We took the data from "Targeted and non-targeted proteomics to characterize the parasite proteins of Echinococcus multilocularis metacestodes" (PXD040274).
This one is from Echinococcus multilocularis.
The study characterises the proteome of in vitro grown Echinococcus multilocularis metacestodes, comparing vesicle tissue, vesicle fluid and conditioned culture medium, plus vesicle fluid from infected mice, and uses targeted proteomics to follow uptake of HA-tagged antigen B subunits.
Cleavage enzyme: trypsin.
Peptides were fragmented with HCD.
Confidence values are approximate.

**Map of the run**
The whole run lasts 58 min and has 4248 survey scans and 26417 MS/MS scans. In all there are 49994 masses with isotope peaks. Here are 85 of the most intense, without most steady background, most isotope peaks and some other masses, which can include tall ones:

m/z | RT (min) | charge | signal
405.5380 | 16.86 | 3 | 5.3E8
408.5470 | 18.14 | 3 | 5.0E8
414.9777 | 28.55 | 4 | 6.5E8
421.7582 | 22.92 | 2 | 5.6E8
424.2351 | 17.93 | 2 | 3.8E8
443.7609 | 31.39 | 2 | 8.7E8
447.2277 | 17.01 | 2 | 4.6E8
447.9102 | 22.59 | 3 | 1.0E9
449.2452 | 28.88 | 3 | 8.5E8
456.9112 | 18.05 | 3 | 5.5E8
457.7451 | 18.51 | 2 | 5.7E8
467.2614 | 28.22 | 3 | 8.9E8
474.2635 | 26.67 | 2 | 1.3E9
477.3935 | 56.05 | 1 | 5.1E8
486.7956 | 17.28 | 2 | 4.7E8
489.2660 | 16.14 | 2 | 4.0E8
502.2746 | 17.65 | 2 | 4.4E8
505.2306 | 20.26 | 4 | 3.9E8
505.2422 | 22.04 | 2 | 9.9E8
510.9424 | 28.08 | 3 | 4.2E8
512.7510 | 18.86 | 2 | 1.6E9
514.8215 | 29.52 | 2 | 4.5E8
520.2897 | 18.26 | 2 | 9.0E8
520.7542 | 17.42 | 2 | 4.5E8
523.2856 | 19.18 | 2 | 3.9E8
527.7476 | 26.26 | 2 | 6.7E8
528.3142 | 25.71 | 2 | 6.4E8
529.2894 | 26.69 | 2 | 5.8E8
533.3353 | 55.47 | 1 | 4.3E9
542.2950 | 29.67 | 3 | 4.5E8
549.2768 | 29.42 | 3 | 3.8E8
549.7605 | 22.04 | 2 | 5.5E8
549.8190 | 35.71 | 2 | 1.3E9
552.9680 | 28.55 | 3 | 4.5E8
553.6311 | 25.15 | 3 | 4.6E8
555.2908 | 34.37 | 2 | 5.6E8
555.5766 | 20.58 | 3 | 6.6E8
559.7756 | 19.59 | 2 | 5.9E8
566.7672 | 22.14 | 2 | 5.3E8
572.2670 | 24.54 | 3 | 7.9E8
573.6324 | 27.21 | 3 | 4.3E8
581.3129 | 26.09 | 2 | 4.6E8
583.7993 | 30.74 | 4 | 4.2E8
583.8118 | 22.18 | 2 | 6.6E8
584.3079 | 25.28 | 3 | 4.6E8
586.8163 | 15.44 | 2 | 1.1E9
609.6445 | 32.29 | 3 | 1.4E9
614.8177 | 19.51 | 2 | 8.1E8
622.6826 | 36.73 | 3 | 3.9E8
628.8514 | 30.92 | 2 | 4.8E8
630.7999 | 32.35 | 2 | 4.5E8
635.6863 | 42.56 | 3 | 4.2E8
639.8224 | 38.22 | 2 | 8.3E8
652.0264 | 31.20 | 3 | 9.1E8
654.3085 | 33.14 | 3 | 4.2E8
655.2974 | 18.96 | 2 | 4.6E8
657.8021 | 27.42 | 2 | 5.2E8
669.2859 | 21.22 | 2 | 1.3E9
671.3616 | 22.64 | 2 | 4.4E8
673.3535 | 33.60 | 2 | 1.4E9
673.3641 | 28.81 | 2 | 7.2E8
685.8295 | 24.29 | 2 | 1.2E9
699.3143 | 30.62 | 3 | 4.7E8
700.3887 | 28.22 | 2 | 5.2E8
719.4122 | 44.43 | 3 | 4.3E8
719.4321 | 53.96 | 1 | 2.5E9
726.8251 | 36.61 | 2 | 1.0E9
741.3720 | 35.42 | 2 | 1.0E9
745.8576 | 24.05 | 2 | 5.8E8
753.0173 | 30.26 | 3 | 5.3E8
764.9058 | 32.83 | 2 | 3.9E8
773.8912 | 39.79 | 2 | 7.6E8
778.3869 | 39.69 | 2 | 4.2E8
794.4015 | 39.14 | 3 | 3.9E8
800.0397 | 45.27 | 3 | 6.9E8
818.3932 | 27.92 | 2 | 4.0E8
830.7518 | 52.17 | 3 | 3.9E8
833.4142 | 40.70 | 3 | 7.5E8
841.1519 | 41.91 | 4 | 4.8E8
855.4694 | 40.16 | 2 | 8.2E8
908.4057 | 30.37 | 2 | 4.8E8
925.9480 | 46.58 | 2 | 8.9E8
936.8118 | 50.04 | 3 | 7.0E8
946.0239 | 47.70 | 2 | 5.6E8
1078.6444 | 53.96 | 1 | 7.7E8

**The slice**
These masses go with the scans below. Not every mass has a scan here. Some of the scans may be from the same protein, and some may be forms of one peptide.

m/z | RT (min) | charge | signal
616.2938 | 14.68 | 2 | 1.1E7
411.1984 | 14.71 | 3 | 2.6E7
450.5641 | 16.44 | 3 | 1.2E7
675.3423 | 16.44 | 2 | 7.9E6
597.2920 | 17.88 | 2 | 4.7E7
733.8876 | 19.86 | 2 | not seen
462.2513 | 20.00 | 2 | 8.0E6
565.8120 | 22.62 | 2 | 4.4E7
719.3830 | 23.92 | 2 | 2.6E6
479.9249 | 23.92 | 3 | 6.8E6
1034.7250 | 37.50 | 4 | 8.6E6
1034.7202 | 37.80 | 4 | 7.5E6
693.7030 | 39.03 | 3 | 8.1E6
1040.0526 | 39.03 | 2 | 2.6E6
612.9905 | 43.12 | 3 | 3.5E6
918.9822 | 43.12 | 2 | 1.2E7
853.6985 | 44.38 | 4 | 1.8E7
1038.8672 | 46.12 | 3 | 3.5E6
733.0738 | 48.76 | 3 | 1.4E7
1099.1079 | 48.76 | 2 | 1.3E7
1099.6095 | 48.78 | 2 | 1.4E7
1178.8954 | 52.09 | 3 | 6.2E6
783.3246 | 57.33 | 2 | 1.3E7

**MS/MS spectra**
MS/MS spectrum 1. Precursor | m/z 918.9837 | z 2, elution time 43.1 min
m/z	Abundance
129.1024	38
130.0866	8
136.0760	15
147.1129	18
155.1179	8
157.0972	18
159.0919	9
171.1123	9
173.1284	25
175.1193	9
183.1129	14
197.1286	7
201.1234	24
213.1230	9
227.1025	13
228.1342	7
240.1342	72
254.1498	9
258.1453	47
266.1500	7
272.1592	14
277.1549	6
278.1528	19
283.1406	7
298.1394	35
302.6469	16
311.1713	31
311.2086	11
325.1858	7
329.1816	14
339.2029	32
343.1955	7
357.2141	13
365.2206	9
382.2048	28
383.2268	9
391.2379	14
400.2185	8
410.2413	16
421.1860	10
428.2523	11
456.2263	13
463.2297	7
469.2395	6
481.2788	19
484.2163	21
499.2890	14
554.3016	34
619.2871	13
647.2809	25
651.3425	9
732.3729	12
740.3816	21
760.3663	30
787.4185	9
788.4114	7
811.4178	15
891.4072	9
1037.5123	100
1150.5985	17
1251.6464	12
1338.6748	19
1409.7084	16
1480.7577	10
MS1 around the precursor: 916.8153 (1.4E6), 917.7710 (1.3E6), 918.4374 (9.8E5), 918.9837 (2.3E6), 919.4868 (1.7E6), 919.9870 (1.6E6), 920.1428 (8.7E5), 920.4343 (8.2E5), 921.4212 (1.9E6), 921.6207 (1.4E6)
What it could be: {"GVTVAASTIPEAWYLMK": 0.99}
Source protein: Alpha adducin (EmuJ_000104300, A0A087VY88)
Peak annotations:
129.1024	a2
130.0866	y1-NH3
136.0760	Imm-Y
147.1129	y1
157.0972	b2
159.0919	Imm-W
171.1123	int VA
173.1284	int VT-CO
183.1129	int VT-H2O
201.1234	int VT
227.1025	int PE
240.1342	b3-H2O
254.1498	int TVA-H2O
258.1453	b3
272.1592	int TVA
277.1549	int YL
278.1528	y2
298.1394	int PEA
329.1816	int VAAS
339.2029	b4-H2O
343.1955	int TVAA
357.2141	b4
391.2379	y3
410.2413	b5-H2O
421.1860	int AWY
428.2523	b5
481.2788	b6-H2O
484.2163	int PEAW
499.2890	b6
554.3016	y4
647.2809	int PEAWY
732.3729	y13-NH3²⁺
740.3816	y5
760.3663	int PEAWYL
811.4178	y6
1037.5123	y8
1150.5985	y9
1251.6464	y10
1338.6748	y11
1409.7084	y12
1480.7577	y13

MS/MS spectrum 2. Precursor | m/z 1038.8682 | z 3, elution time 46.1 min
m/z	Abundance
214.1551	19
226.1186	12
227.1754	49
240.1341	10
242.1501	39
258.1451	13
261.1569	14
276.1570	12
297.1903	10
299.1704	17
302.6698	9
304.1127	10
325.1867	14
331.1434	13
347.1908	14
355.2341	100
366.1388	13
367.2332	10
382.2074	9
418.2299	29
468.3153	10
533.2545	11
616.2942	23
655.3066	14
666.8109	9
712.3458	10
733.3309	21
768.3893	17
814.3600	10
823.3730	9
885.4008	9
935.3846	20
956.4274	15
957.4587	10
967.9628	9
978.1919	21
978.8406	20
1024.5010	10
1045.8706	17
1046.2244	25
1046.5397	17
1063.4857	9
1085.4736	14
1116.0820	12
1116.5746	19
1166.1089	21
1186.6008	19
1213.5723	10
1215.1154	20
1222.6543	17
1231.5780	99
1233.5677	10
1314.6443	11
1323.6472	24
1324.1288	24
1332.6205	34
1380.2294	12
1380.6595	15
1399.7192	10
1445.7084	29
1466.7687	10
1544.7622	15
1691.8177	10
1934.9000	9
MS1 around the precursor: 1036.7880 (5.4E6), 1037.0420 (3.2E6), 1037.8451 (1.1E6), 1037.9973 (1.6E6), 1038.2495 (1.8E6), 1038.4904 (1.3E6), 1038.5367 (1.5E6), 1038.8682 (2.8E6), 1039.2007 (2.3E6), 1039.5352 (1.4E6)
What it could be: {"LLQLGC[Carbamidomethyl]GPNLLNEFVLTPAKSDAEDAAEK at M+1": 0.99}
Source protein: Alpha adducin (EmuJ_000104300, A0A087VY88)
Peak annotations:
214.1551	int LQ-CO
227.1754	b2
242.1501	int LQ
258.1451	y2-H2O
276.1570	y2
297.1903	int PAK
299.1704	int QLG
325.1867	int PNL
331.1434	int LGC[Carbamidomethyl]
347.1908	y3
355.2341	b3
382.2074	int GPNL
418.2299	y4
468.3153	b4
533.2545	y5
616.2942	y12²⁺
666.8109	y13²⁺
733.3309	y7
935.3846	y9
967.9628	y18²⁺
1024.5010	y19²⁺
1063.4857	y10
1186.6008	y22²⁺
1213.5723	y12-H2O
1215.1154	y23²⁺
1231.5780	y12
1314.6443	y25-H2O²⁺
1323.6472	y25²⁺
1332.6205	y13
1445.7084	y14
1544.7622	y15
1691.8177	y16
1934.9000	y18

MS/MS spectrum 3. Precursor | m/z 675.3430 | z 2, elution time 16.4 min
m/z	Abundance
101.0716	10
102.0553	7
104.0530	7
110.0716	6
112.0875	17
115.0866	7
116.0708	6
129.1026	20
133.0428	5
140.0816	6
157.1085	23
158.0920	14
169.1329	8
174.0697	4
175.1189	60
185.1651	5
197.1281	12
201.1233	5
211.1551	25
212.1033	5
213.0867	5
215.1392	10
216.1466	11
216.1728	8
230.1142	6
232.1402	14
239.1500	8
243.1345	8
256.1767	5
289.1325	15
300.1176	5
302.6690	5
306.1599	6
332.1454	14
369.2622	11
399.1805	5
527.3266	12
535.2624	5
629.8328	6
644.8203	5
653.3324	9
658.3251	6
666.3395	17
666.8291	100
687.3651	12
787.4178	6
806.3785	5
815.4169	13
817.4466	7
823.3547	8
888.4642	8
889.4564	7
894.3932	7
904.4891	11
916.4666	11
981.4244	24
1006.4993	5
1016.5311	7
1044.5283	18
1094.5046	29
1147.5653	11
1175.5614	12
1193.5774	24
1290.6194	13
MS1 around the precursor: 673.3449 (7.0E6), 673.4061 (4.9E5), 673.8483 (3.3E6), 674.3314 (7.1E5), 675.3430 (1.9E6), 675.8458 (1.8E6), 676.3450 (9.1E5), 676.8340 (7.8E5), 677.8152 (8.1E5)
What it could be: {"RVISAC[Carbamidomethyl]QTQMR": 0.99}
Source protein: Alpha adducin (EmuJ_000104300, A0A087VY88)
Peak annotations:
101.0716	Imm-Q
104.0530	Imm-M
112.0875	Imm-R-NH3
133.0428	Imm-C(cam)
157.1085	y1-H2O
158.0920	y1-NH3
175.1189	y1
201.1233	int IS
212.1033	int QT-H2O
230.1142	int QT
239.1500	b2-NH3
256.1767	b2
289.1325	y2-NH3
306.1599	y2
369.2622	b3
527.3266	b5
535.2624	y4
666.3395	precursor-H2O²⁺
666.8291	precursor-NH3²⁺
687.3651	b6
815.4169	b7
823.3547	y6
894.3932	y7
916.4666	b8
981.4244	y8
1016.5311	a9
1044.5283	b9
1094.5046	y9
1147.5653	a10
1175.5614	b10
1193.5774	y10

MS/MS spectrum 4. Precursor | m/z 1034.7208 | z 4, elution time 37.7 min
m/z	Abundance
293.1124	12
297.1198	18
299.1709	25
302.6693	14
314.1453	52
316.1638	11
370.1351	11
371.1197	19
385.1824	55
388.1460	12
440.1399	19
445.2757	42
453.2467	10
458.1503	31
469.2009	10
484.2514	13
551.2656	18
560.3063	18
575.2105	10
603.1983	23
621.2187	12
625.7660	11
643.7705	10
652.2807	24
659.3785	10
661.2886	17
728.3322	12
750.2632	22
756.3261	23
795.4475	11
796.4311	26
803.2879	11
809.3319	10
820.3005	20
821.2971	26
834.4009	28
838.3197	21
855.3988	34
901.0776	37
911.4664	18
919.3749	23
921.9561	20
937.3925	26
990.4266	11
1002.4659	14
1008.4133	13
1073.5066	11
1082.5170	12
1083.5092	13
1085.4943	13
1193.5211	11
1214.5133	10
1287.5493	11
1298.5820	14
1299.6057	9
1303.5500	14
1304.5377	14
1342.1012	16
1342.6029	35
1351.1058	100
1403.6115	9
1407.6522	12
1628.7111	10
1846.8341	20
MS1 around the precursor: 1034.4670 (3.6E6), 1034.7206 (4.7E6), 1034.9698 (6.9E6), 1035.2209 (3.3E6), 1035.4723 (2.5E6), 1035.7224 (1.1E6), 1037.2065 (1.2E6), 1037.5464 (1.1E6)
What it could be: {"QSGDSYEAVAQNAIPFASESHVFANSETNGDDHVN[Deamidated]GIGAK at M+1": 0.90}
Source protein: Alpha adducin (EmuJ_000104300, A0A087VY88)
Peak annotations:
293.1124	int YE
299.1709	int VAQ
314.1453	int AQN
316.1638	int PFA
370.1351	b4-H2O
371.1197	b4-NH3
385.1824	int AQNA
388.1460	b4
445.2757	y5
458.1503	b5-NH3
560.3063	y6
621.2187	b6-NH3
659.3785	y7
750.2632	b7-NH3
796.4311	y8
820.3005	b8-H2O
821.2971	b8-NH3
838.3197	b8
901.0776	y26³⁺
911.4664	y9
919.3749	b9-H2O
937.3925	b9
990.4266	b10-H2O
1008.4133	b10
1083.5092	y11
1085.4943	y21²⁺
1193.5211	y23²⁺
1287.5493	b37³⁺
1298.5820	y13
1303.5500	b13-H2O
1304.5377	b13-NH3
1342.1012	y26-H2O²⁺
1342.6029	y26-NH3²⁺
1351.1058	y26²⁺
1407.6522	y27²⁺
1628.7111	y16
1846.8341	y18

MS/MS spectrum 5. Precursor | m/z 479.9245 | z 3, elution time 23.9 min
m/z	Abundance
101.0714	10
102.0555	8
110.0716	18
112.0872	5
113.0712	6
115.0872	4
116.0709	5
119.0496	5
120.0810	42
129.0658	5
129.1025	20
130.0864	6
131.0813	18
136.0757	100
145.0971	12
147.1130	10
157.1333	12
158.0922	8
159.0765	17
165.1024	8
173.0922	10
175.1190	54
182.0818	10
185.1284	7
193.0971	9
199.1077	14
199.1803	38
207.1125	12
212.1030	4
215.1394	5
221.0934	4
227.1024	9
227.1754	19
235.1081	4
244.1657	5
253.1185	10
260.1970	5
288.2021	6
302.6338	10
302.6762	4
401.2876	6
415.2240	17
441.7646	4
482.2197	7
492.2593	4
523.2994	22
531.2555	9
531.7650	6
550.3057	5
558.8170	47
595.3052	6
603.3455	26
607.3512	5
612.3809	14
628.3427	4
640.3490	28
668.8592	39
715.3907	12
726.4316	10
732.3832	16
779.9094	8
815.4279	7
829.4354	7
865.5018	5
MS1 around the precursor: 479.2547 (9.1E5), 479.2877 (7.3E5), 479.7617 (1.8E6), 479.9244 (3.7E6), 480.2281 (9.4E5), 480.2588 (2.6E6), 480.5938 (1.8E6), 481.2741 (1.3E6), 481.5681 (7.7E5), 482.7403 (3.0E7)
What it could be: {"TGYAYRNPNLLR": 0.99}
Source protein: Alpha adducin (EmuJ_000104300, A0A087VY88)
Peak annotations:
112.0872	Imm-R-NH3
131.0813	a2
136.0757	Imm-Y
158.0922	y1-NH3
159.0765	b2
175.1190	y1
193.0971	int GY-CO
199.1803	int LL-CO
207.1125	int YA-CO
212.1030	int NP
221.0934	int GY
227.1754	int LL
235.1081	int YA
288.2021	y2
401.2876	y3
441.7646	y7²⁺
523.2994	y8²⁺
550.3057	y9-NH3²⁺
558.8170	y9²⁺
612.3809	y5
640.3490	y10²⁺
668.8592	y11²⁺
726.4316	y6
865.5018	y7-NH3

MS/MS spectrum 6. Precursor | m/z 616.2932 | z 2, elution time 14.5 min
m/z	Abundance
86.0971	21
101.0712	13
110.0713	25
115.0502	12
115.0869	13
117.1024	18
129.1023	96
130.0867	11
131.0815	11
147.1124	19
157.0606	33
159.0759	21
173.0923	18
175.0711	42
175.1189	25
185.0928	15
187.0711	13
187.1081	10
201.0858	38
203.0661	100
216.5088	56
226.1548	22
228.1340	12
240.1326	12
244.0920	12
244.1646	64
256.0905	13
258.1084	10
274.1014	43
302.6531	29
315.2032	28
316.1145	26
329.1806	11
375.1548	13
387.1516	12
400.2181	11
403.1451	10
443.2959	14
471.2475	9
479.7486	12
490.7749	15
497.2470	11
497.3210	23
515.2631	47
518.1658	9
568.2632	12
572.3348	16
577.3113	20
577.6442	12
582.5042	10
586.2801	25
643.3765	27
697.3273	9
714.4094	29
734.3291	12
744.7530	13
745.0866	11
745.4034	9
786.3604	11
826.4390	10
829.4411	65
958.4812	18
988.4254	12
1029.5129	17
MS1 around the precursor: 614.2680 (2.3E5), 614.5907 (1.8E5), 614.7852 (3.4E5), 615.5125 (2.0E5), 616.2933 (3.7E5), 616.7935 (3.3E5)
What it could be: {"SDAEDAAEKAPK": 0.99}
Source protein: Alpha adducin (EmuJ_000104300, A0A087VY88)
Peak annotations:
129.1023	y1-H2O
130.0867	y1-NH3
147.1124	y1
159.0759	int DA-CO
173.0923	int AE-CO
175.0711	a2
187.0711	int DA
201.0858	int AE
203.0661	b2
226.1548	y2-H2O
244.1646	y2
256.0905	b3-H2O
258.1084	int DAA
274.1014	b3
315.2032	y3
316.1145	int DAE
329.1806	int AEK
387.1516	int AEDA
400.2181	int AAEK
403.1451	b4
443.2959	y4
479.7486	y9²⁺
515.2631	y10²⁺
518.1658	b5
572.3348	y5
643.3765	y6
714.4094	y7
829.4411	y8
958.4812	y9
988.4254	b10
1029.5129	y10

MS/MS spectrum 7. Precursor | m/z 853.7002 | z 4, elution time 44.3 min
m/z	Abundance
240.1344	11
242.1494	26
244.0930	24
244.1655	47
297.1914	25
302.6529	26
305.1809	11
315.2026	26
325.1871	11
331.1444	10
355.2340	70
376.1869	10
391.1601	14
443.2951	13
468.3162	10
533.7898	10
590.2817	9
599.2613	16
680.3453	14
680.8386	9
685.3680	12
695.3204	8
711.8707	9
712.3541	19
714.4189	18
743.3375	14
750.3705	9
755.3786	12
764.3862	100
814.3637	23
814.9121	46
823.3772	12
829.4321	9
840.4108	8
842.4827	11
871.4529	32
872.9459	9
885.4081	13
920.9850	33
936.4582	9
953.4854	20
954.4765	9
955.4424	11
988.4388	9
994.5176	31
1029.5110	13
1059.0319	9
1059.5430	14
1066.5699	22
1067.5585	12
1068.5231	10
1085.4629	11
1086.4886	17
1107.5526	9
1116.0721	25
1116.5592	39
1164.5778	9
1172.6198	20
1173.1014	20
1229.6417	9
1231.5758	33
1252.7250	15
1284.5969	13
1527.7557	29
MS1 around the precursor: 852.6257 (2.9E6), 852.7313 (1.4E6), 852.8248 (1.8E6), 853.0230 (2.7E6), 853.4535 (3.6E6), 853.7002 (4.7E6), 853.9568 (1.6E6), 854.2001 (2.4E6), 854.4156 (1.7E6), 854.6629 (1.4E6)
What it could be: {"LLQLGC[Carbamidomethyl]GPNLLNEFVLTPAKSDAEDAAEKAPK at M+2": 0.85, "LLQLGC[Carbamidomethyl]GPNLLN[Deamidated]EFVLTPAKSDAEDAAEKAPK at M+1": 0.10}
Deamidation and a 13C precursor both add about 1 Da.
Source protein: Alpha adducin (EmuJ_000104300, A0A087VY88)
Peak annotations under the best match:
242.1494	int LQ
244.0930	int NE
244.1655	y2
297.1914	y3-H2O
315.2026	y3
325.1871	int PNL
331.1444	int LGC[Carbamidomethyl]
355.2340	b3
376.1869	int EFV
391.1601	int NEF
443.2951	y4
468.3162	b4
680.3453	y13²⁺
685.3680	b6
714.4189	y7
755.3786	y15-H2O²⁺
764.3862	y15²⁺
814.9121	y16²⁺
829.4321	y8
871.4529	y17²⁺
920.9850	y18²⁺
936.4582	b9-NH3
953.4854	b9
994.5176	y19²⁺
1029.5110	y10
1059.0319	y20²⁺
1059.5430	y20²⁺ isotope
1066.5699	b10
1107.5526	y21-NH3²⁺
1116.0721	y21²⁺
1172.6198	y22²⁺
1231.5758	y12
1527.7557	y15

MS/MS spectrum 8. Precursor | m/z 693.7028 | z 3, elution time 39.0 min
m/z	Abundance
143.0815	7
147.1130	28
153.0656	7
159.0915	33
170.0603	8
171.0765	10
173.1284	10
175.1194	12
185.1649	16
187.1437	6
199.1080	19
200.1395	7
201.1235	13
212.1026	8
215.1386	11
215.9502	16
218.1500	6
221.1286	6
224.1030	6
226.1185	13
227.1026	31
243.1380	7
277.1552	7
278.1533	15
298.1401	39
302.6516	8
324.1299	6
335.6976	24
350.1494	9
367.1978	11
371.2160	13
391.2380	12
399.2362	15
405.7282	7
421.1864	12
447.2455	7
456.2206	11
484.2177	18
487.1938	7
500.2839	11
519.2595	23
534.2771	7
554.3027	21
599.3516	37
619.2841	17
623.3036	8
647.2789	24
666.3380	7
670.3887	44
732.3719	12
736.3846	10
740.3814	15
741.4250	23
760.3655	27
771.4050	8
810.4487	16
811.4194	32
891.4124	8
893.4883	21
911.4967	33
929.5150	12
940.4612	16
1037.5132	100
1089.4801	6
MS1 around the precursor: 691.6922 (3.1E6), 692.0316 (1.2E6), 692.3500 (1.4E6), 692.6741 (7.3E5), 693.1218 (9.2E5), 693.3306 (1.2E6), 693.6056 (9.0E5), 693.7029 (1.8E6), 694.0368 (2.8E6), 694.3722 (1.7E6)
Against scan 1, this peptide measures about 242.13 Da heavier. The peaks in common include that scan's y1, y2, y3, y4, y5, y6 and y8. Shifted by that mass: that scan's b2 to 399.2362 (b4 here), b3 to 500.2839 (b5 here), b4 to 599.3516 (b6 here), b5 to 670.3887 (b7 here), b6 to 741.4250 (b8 here).
What it could be: {"NKGVTVAASTIPEAWYLMK": 0.99}
Source protein: Alpha adducin (EmuJ_000104300, A0A087VY88)
Peak annotations:
143.0815	int AA
147.1130	y1
159.0915	Imm-W
173.1284	int VT-CO
187.1437	int TI-CO
199.1080	int PE-CO
201.1235	int VT
215.1386	int TI
226.1185	b2-NH3
227.1026	int PE
277.1552	int YL
278.1533	y2
298.1401	int PEA
335.6976	b7²⁺
350.1494	int WY
371.2160	b8²⁺
391.2380	y3
399.2362	b4
405.7282	b9-H2O²⁺
421.1864	int AWY
484.2177	int PEAW
500.2839	b5
519.2595	y8²⁺
554.3027	y4
599.3516	b6
647.2789	int PEAWY
670.3887	b7
732.3719	y13-NH3²⁺
740.3814	y5
741.4250	b8
760.3655	int PEAWYL
810.4487	b9-H2O
811.4194	y6
911.4967	b10-H2O
929.5150	b10
940.4612	y7
1037.5132	y8

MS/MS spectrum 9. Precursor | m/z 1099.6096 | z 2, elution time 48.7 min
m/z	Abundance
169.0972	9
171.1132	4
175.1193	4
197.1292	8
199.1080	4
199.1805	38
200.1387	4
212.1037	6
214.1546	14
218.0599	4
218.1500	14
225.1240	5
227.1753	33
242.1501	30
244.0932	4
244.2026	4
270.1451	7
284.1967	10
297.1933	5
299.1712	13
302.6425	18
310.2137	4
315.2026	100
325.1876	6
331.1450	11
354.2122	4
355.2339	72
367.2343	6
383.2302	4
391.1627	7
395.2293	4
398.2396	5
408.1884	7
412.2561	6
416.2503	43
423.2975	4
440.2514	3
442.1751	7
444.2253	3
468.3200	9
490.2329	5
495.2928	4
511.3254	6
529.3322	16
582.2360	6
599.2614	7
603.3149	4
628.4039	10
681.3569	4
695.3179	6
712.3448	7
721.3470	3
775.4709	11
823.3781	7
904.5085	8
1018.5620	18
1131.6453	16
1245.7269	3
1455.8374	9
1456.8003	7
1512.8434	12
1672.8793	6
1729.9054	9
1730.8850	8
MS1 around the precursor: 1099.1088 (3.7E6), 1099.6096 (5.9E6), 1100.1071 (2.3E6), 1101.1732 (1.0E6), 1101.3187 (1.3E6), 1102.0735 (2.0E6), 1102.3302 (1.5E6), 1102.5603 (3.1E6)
What it could be: {"LLQLGC[Carbamidomethyl]GPNLLNEFVLTPAK at M+1": 0.99}
Source protein: Alpha adducin (EmuJ_000104300, A0A087VY88)
Peak annotations:
169.0972	int PA
171.1132	int LG
199.1080	int TP
199.1805	a2
200.1387	y2-H2O
212.1037	int PN
214.1546	int LQ-CO
218.0599	int GC[Carbamidomethyl]
218.1500	y2
227.1753	b2
242.1501	int LQ
244.0932	int NE
270.1451	int TPA
297.1933	y3-H2O
299.1712	int QLG
315.2026	y3
325.1876	int PNL
331.1450	int LGC[Carbamidomethyl]
355.2339	b3
383.2302	int LTPA
391.1627	int NEF
398.2396	y4-H2O
412.2561	int LQLG
416.2503	y4
468.3200	b4
490.2329	int NEFV
511.3254	y5-H2O
529.3322	y5
628.4039	y6
681.3569	int PNLLNE
775.4709	y7
904.5085	y8
1018.5620	y9
1131.6453	y10
1455.8374	y13
1512.8434	y14
1672.8793	y15
1729.9054	y16

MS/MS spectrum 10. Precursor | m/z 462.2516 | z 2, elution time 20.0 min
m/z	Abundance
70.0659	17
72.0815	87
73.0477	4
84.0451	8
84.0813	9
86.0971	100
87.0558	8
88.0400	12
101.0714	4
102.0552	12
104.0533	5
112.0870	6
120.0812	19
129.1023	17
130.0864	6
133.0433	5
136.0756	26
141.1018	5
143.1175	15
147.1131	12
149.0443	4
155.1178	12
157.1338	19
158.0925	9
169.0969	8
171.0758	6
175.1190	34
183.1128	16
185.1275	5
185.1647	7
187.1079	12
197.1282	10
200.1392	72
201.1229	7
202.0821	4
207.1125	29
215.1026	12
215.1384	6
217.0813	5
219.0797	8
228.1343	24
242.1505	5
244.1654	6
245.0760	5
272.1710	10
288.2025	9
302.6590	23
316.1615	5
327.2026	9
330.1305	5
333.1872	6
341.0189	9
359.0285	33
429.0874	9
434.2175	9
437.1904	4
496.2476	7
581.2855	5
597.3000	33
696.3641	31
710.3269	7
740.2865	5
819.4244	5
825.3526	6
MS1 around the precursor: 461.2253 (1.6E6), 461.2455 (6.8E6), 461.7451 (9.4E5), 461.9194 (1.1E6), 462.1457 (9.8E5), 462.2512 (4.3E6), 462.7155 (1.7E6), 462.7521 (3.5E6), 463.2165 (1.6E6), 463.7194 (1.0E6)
What it could be: {"NLVTYSAR": 0.99}
Source protein: Alpha adducin (EmuJ_000104300, A0A087VY88)
Peak annotations:
72.0815	Imm-V
86.0971	Imm-L/I
87.0558	a1
112.0870	Imm-R-NH3
136.0756	Imm-Y
158.0925	y1-NH3
175.1190	y1
183.1128	int VT-H2O
200.1392	a2
201.1229	int VT
228.1343	b2
316.1615	y3-NH3
327.2026	b3
333.1872	y3
496.2476	y4
597.3000	y5
696.3641	y6

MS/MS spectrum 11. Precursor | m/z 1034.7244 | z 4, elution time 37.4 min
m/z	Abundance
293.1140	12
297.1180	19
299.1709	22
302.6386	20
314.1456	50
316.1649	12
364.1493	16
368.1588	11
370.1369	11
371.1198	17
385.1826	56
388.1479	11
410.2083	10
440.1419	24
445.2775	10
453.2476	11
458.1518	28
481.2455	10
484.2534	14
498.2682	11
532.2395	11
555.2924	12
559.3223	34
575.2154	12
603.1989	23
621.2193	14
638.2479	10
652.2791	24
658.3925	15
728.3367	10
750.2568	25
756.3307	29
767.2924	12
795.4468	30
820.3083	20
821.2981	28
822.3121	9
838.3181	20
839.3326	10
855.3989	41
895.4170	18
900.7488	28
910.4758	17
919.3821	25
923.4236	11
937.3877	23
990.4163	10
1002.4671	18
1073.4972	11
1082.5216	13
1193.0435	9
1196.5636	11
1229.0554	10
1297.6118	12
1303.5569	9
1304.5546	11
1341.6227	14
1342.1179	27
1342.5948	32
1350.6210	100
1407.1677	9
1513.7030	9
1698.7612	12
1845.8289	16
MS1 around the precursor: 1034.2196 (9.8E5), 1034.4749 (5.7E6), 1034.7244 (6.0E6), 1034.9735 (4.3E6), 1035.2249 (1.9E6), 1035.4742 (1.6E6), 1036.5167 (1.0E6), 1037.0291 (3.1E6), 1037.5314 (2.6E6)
What it could be: {"QSGDSYEAVAQNAIPFASESHVFANSETNGDDHVNGIGAK at M+2": 0.90}
Source protein: Alpha adducin (EmuJ_000104300, A0A087VY88)
Peak annotations:
293.1140	int YE
299.1709	int VAQ
314.1456	int AQN
316.1649	int PFA
364.1493	int YEA
370.1369	b4-H2O
371.1198	b4-NH3
385.1826	int AQNA
388.1479	b4
445.2775	y5
458.1518	b5-NH3
532.2395	int PFASE
559.3223	y6
621.2193	b6-NH3
638.2479	b6
658.3925	y7
750.2568	b7-NH3
767.2924	b7
795.4468	y8
820.3083	b8-H2O
821.2981	b8-NH3
838.3181	b8
900.7488	y26³⁺
910.4758	y9
919.3821	b9-H2O
923.4236	y18²⁺
937.3877	b9
990.4163	b10-H2O
1082.5216	y11
1193.0435	y23²⁺
1196.5636	y12
1297.6118	y13
1303.5569	b13-H2O
1304.5546	b13-NH3
1341.6227	y26-H2O²⁺
1342.1179	y26-NH3²⁺
1350.6210	y26²⁺
1407.1677	y27²⁺
1513.7030	y15
1698.7612	y17
1845.8289	y18

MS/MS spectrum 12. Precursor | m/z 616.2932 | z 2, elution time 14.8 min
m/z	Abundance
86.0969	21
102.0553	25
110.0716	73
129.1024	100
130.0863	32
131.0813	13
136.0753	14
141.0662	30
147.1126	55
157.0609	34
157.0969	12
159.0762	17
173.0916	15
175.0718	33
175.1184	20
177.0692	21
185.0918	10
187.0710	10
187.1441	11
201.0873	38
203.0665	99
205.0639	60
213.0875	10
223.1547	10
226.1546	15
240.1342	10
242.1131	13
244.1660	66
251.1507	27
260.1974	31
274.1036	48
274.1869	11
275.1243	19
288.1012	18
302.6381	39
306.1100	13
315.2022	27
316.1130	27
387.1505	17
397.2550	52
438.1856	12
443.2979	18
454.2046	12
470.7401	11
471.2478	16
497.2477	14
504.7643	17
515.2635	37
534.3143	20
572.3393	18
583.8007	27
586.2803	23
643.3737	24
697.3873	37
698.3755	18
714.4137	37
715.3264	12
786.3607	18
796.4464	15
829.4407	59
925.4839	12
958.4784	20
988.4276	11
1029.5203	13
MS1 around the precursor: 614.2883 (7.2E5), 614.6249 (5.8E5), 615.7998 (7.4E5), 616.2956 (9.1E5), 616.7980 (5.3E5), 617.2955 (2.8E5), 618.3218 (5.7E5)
Same precursor as scan 6 and at about the same time. Shared peaks include that scan's y4, y5, y6, y7, y8, y9, y10 and y10²⁺.
What it could be: {"SDAEDAAEKAPK": 0.99}
Source protein: Alpha adducin (EmuJ_000104300, A0A087VY88)
Peak annotations:
102.0553	Imm-E
129.1024	y1-H2O
130.0863	y1-NH3
147.1126	y1
175.0718	a2
203.0665	b2
226.1546	y2-H2O
244.1660	y2
274.1036	b3
315.2022	y3
316.1130	int DAE
387.1505	int AEDA
443.2979	y4
470.7401	y9-H2O²⁺
515.2635	y10²⁺
572.3393	y5
643.3737	y6
697.3873	y7-NH3
714.4137	y7
829.4407	y8
958.4784	y9
988.4276	b10
1029.5203	y10

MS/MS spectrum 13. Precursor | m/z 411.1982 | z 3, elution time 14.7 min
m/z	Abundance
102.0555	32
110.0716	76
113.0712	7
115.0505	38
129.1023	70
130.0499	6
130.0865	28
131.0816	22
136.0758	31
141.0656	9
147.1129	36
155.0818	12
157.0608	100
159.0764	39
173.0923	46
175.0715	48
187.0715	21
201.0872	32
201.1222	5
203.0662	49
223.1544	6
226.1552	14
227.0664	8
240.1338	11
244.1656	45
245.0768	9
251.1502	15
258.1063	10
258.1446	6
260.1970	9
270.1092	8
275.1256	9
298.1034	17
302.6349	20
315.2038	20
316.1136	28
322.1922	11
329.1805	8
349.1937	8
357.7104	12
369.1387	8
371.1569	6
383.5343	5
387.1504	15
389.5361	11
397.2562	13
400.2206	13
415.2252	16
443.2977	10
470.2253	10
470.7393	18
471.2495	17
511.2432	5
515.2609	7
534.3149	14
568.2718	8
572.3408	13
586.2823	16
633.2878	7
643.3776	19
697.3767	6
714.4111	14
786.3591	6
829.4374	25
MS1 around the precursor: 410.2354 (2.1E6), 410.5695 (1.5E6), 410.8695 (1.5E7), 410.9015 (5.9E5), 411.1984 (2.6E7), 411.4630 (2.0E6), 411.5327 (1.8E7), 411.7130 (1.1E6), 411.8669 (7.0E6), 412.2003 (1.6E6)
Same neutral mass as scan 6, at another charge and at about the same time. The peaks in common include that scan's y2, y3, y4, y5, y6, y7, y8 and y10²⁺.
What it could be: {"SDAEDAAEKAPK": 0.99}
Source protein: Alpha adducin (EmuJ_000104300, A0A087VY88)
Peak annotations:
102.0555	Imm-E
129.1023	y1-H2O
130.0865	y1-NH3
147.1129	y1
175.0715	a2
203.0662	b2
226.1552	y2-H2O
244.1656	y2
258.1063	int DAA
298.1034	int DAE-H2O
315.2038	y3
316.1136	int DAE
322.1922	y6²⁺
329.1805	int AEK
349.1937	y7-NH3²⁺
357.7104	y7²⁺
387.1504	int AEDA
400.2206	int AAEK
415.2252	y8²⁺
443.2977	y4
470.7393	y9-H2O²⁺
515.2609	y10²⁺
572.3408	y5
643.3776	y6
714.4111	y7
829.4374	y8

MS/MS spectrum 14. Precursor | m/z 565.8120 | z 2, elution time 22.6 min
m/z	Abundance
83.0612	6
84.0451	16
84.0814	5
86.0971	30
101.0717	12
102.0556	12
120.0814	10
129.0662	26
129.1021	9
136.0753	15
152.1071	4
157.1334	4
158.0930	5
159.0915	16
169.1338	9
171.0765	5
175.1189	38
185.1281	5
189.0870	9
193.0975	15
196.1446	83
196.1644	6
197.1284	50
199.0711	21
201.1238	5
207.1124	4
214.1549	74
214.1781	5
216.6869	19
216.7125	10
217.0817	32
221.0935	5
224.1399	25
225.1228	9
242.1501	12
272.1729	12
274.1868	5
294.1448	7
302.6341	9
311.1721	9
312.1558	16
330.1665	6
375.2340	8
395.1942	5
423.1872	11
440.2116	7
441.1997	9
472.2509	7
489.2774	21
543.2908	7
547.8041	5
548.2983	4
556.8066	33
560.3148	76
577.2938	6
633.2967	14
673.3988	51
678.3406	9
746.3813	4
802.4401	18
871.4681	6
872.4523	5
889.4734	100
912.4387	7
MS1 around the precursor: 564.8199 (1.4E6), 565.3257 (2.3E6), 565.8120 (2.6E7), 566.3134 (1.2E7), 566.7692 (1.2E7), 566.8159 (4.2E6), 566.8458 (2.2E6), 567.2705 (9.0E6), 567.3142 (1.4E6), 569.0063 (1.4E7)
What it could be: {"QISEIANTVR": 0.99}
Source protein: Alpha adducin (EmuJ_000104300, A0A087VY88)
Peak annotations:
84.0451	Imm-E-H2O
86.0971	Imm-L/I
101.0717	a1
102.0556	Imm-E
157.1334	int IA-CO
158.0930	y1-NH3
175.1189	y1
185.1281	int IA
189.0870	int SE-CO
199.0711	int SE-H2O
201.1238	int IS
214.1549	a2
217.0817	int SE
224.1399	b2-H2O
225.1228	b2-NH3
242.1501	b2
274.1868	y2
311.1721	b3-H2O
312.1558	b3-NH3
330.1665	int ISE
375.2340	y3
440.2116	b4-H2O
441.1997	b4-NH3
472.2509	y4-NH3
489.2774	y4
543.2908	y5-NH3
556.8066	precursor-H2O²⁺
560.3148	y5
673.3988	y6
802.4401	y7
871.4681	y8-H2O
872.4523	y8-NH3
889.4734	y8

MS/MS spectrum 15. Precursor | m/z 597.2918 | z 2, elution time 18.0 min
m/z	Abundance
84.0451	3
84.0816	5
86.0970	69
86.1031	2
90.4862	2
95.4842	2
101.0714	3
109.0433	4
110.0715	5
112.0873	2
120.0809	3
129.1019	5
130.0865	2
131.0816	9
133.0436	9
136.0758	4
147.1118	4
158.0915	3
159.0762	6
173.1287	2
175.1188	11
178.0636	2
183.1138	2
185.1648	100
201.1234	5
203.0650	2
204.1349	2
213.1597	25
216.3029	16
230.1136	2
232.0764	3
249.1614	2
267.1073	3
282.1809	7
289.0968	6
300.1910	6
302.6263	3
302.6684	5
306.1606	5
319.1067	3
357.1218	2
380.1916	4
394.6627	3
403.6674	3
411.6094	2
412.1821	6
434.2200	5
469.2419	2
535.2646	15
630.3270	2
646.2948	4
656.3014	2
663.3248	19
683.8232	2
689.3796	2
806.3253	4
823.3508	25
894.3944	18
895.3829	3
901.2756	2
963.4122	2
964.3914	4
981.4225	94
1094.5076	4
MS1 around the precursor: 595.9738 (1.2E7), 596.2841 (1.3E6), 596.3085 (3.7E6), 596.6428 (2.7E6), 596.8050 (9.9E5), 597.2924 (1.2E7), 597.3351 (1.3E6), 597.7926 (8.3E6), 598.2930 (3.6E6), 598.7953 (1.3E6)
Compared with scan 3, this peptide measures about 156.10 Da lighter. The peaks in common include that scan's y1, y2, y4, y6, y7, y8 and y9. Moved by the same mass: that scan's b3 to 213.1597 (b2 here).
What it could be: {"VISAC[Carbamidomethyl]QTQMR": 0.99}
Source protein: Alpha adducin (EmuJ_000104300, A0A087VY88)
Peak annotations:
84.0451	Imm-Q-NH3
86.0970	Imm-L/I
101.0714	Imm-Q
112.0873	Imm-R-NH3
131.0816	int SA-CO
133.0436	Imm-C(cam)
158.0915	y1-NH3
159.0762	int SA
173.1287	int IS-CO
175.1188	y1
183.1138	int IS-H2O
185.1648	a2
201.1234	int IS
213.1597	b2
230.1136	int QT
232.0764	int AC[Carbamidomethyl]
282.1809	b3-H2O
289.0968	int C[Carbamidomethyl]Q
300.1910	b3
306.1606	y2
319.1067	int SAC[Carbamidomethyl]
403.6674	y6-NH3²⁺
412.1821	y6²⁺
434.2200	y3
535.2646	y4
646.2948	y5-NH3
663.3248	y5
806.3253	y6-NH3
823.3508	y6
894.3944	y7
963.4122	y8-H2O
964.3914	y8-NH3
981.4225	y8
1094.5076	y9

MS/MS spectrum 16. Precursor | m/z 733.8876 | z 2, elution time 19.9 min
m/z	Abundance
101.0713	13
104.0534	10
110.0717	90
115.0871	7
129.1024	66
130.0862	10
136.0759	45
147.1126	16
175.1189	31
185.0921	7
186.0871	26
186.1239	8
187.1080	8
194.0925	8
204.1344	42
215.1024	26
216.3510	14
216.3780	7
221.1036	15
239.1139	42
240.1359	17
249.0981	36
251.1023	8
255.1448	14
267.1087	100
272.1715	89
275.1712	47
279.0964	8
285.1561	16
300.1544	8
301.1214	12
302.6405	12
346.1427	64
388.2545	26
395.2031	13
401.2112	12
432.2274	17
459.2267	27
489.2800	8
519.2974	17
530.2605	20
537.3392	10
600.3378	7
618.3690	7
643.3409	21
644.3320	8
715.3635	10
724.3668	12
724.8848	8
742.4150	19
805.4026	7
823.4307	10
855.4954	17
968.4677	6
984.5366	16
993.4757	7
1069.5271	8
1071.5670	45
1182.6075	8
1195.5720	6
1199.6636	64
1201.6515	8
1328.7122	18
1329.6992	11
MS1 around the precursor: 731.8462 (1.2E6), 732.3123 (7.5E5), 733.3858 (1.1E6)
What it could be: {"HEKSELVIEEPR at M+1": 0.99}
Source protein: Alpha adducin (EmuJ_000104300, A0A087VY88)
Peak annotations:
110.0717	Imm-H
175.1189	y1
239.1139	a2
249.0981	b2-H2O
255.1448	y2-NH3
267.1087	b2
272.1715	y2
395.2031	b3
401.2112	y3
530.2605	y4
600.3378	y10²⁺
643.3409	y5
724.3668	b6
742.4150	y6
823.4307	b7
855.4954	y7
984.5366	y8
1071.5670	y9
1199.6636	y10
1328.7122	y11

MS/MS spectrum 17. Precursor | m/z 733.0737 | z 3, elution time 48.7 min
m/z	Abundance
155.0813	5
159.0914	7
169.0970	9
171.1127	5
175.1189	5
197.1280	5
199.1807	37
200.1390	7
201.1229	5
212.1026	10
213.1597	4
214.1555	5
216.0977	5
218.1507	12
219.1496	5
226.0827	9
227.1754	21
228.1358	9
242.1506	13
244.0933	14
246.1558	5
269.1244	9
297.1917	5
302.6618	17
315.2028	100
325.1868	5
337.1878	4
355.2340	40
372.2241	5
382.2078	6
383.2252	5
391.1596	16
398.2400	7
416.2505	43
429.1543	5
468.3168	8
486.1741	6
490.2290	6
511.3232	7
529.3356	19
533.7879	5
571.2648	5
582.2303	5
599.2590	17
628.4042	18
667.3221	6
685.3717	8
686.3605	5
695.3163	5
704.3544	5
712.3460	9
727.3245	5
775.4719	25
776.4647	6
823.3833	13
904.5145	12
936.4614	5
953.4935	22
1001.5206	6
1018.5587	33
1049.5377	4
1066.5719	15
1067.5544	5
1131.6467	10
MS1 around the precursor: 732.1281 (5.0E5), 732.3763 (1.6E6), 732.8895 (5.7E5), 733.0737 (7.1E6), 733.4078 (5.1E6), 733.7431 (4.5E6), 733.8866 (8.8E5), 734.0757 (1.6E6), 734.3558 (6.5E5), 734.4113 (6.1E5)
What it could be: {"LLQLGC[Carbamidomethyl]GPNLLNEFVLTPAK": 0.99}
Source protein: Alpha adducin (EmuJ_000104300, A0A087VY88)
Peak annotations:
155.0813	int GP
169.0970	int PA
171.1127	int LG
199.1807	a2
200.1390	y2-H2O
201.1229	y2-NH3
212.1026	int PN
213.1597	int VL
214.1555	int LQ-CO
216.0977	int NE-CO
218.1507	y2
226.0827	int NE-H2O
227.1754	b2
228.1358	int NL
242.1506	int LQ
244.0933	int NE
269.1244	int GPN
297.1917	y3-H2O
315.2028	y3
325.1868	int PNL
355.2340	b3
382.2078	int GPNL
391.1596	int NEF
398.2400	y4-H2O
416.2505	y4
429.1543	int C[Carbamidomethyl]GPN
468.3168	b4
490.2290	int NEFV
511.3232	y5-H2O
529.3356	y5
628.4042	y6
685.3717	b6
775.4719	y7
904.5145	y8
936.4614	b9-NH3
953.4935	b9
1018.5587	y9
1049.5377	b10-NH3
1066.5719	b10
1131.6467	y10

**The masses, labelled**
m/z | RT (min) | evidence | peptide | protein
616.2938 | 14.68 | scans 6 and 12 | SDAEDAAEKAPK | Alpha adducin (A0A087VY88)
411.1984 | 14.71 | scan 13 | SDAEDAAEKAPK | Alpha adducin (A0A087VY88)
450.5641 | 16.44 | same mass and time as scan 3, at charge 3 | RVISAC[Carbamidomethyl]QTQMR | Alpha adducin (A0A087VY88)
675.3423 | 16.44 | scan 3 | RVISAC[Carbamidomethyl]QTQMR | Alpha adducin (A0A087VY88)
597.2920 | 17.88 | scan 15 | VISAC[Carbamidomethyl]QTQMR | Alpha adducin (A0A087VY88)
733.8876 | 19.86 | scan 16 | HEKSELVIEEPR at M+1 | Alpha adducin (A0A087VY88)
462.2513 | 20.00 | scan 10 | NLVTYSAR | Alpha adducin (A0A087VY88)
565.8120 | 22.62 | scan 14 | QISEIANTVR | Alpha adducin (A0A087VY88)
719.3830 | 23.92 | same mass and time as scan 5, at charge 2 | TGYAYRNPNLLR | Alpha adducin (A0A087VY88)
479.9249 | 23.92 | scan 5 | TGYAYRNPNLLR | Alpha adducin (A0A087VY88)
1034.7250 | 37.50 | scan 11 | QSGDSYEAVAQNAIPFASESHVFANSETNGDDHVNGIGAK at M+2 | Alpha adducin (A0A087VY88)
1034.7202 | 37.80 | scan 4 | QSGDSYEAVAQNAIPFASESHVFANSETNGDDHVN[Deamidated]GIGAK at M+1 | Alpha adducin (A0A087VY88)
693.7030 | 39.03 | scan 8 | NKGVTVAASTIPEAWYLMK | Alpha adducin (A0A087VY88)
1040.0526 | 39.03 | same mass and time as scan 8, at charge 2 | NKGVTVAASTIPEAWYLMK | Alpha adducin (A0A087VY88)
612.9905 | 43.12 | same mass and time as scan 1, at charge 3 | GVTVAASTIPEAWYLMK | Alpha adducin (A0A087VY88)
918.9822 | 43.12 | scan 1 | GVTVAASTIPEAWYLMK | Alpha adducin (A0A087VY88)
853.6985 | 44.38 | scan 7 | LLQLGC[Carbamidomethyl]GPNLLNEFVLTPAKSDAEDAAEKAPK at M+2 | Alpha adducin (A0A087VY88)
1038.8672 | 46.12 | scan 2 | LLQLGC[Carbamidomethyl]GPNLLNEFVLTPAKSDAEDAAEK at M+1 | Alpha adducin (A0A087VY88)
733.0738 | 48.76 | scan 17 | LLQLGC[Carbamidomethyl]GPNLLNEFVLTPAK | Alpha adducin (A0A087VY88)
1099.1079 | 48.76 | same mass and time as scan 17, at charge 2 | LLQLGC[Carbamidomethyl]GPNLLNEFVLTPAK | Alpha adducin (A0A087VY88)
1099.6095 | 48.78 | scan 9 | LLQLGC[Carbamidomethyl]GPNLLNEFVLTPAK at M+1 | Alpha adducin (A0A087VY88)
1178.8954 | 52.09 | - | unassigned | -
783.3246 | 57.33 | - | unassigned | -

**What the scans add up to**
- Scans 1, 2, 3, 4, 5, 6, 7, 8, 9, 10, 11, 12, 13, 14, 15, 16 and 17: 13 peptides of Alpha adducin (EmuJ_000104300, A0A087VY88). These scans cover residues 248-349, 382-393, 443-452, 547-558 and 580-587 of its 635 residues.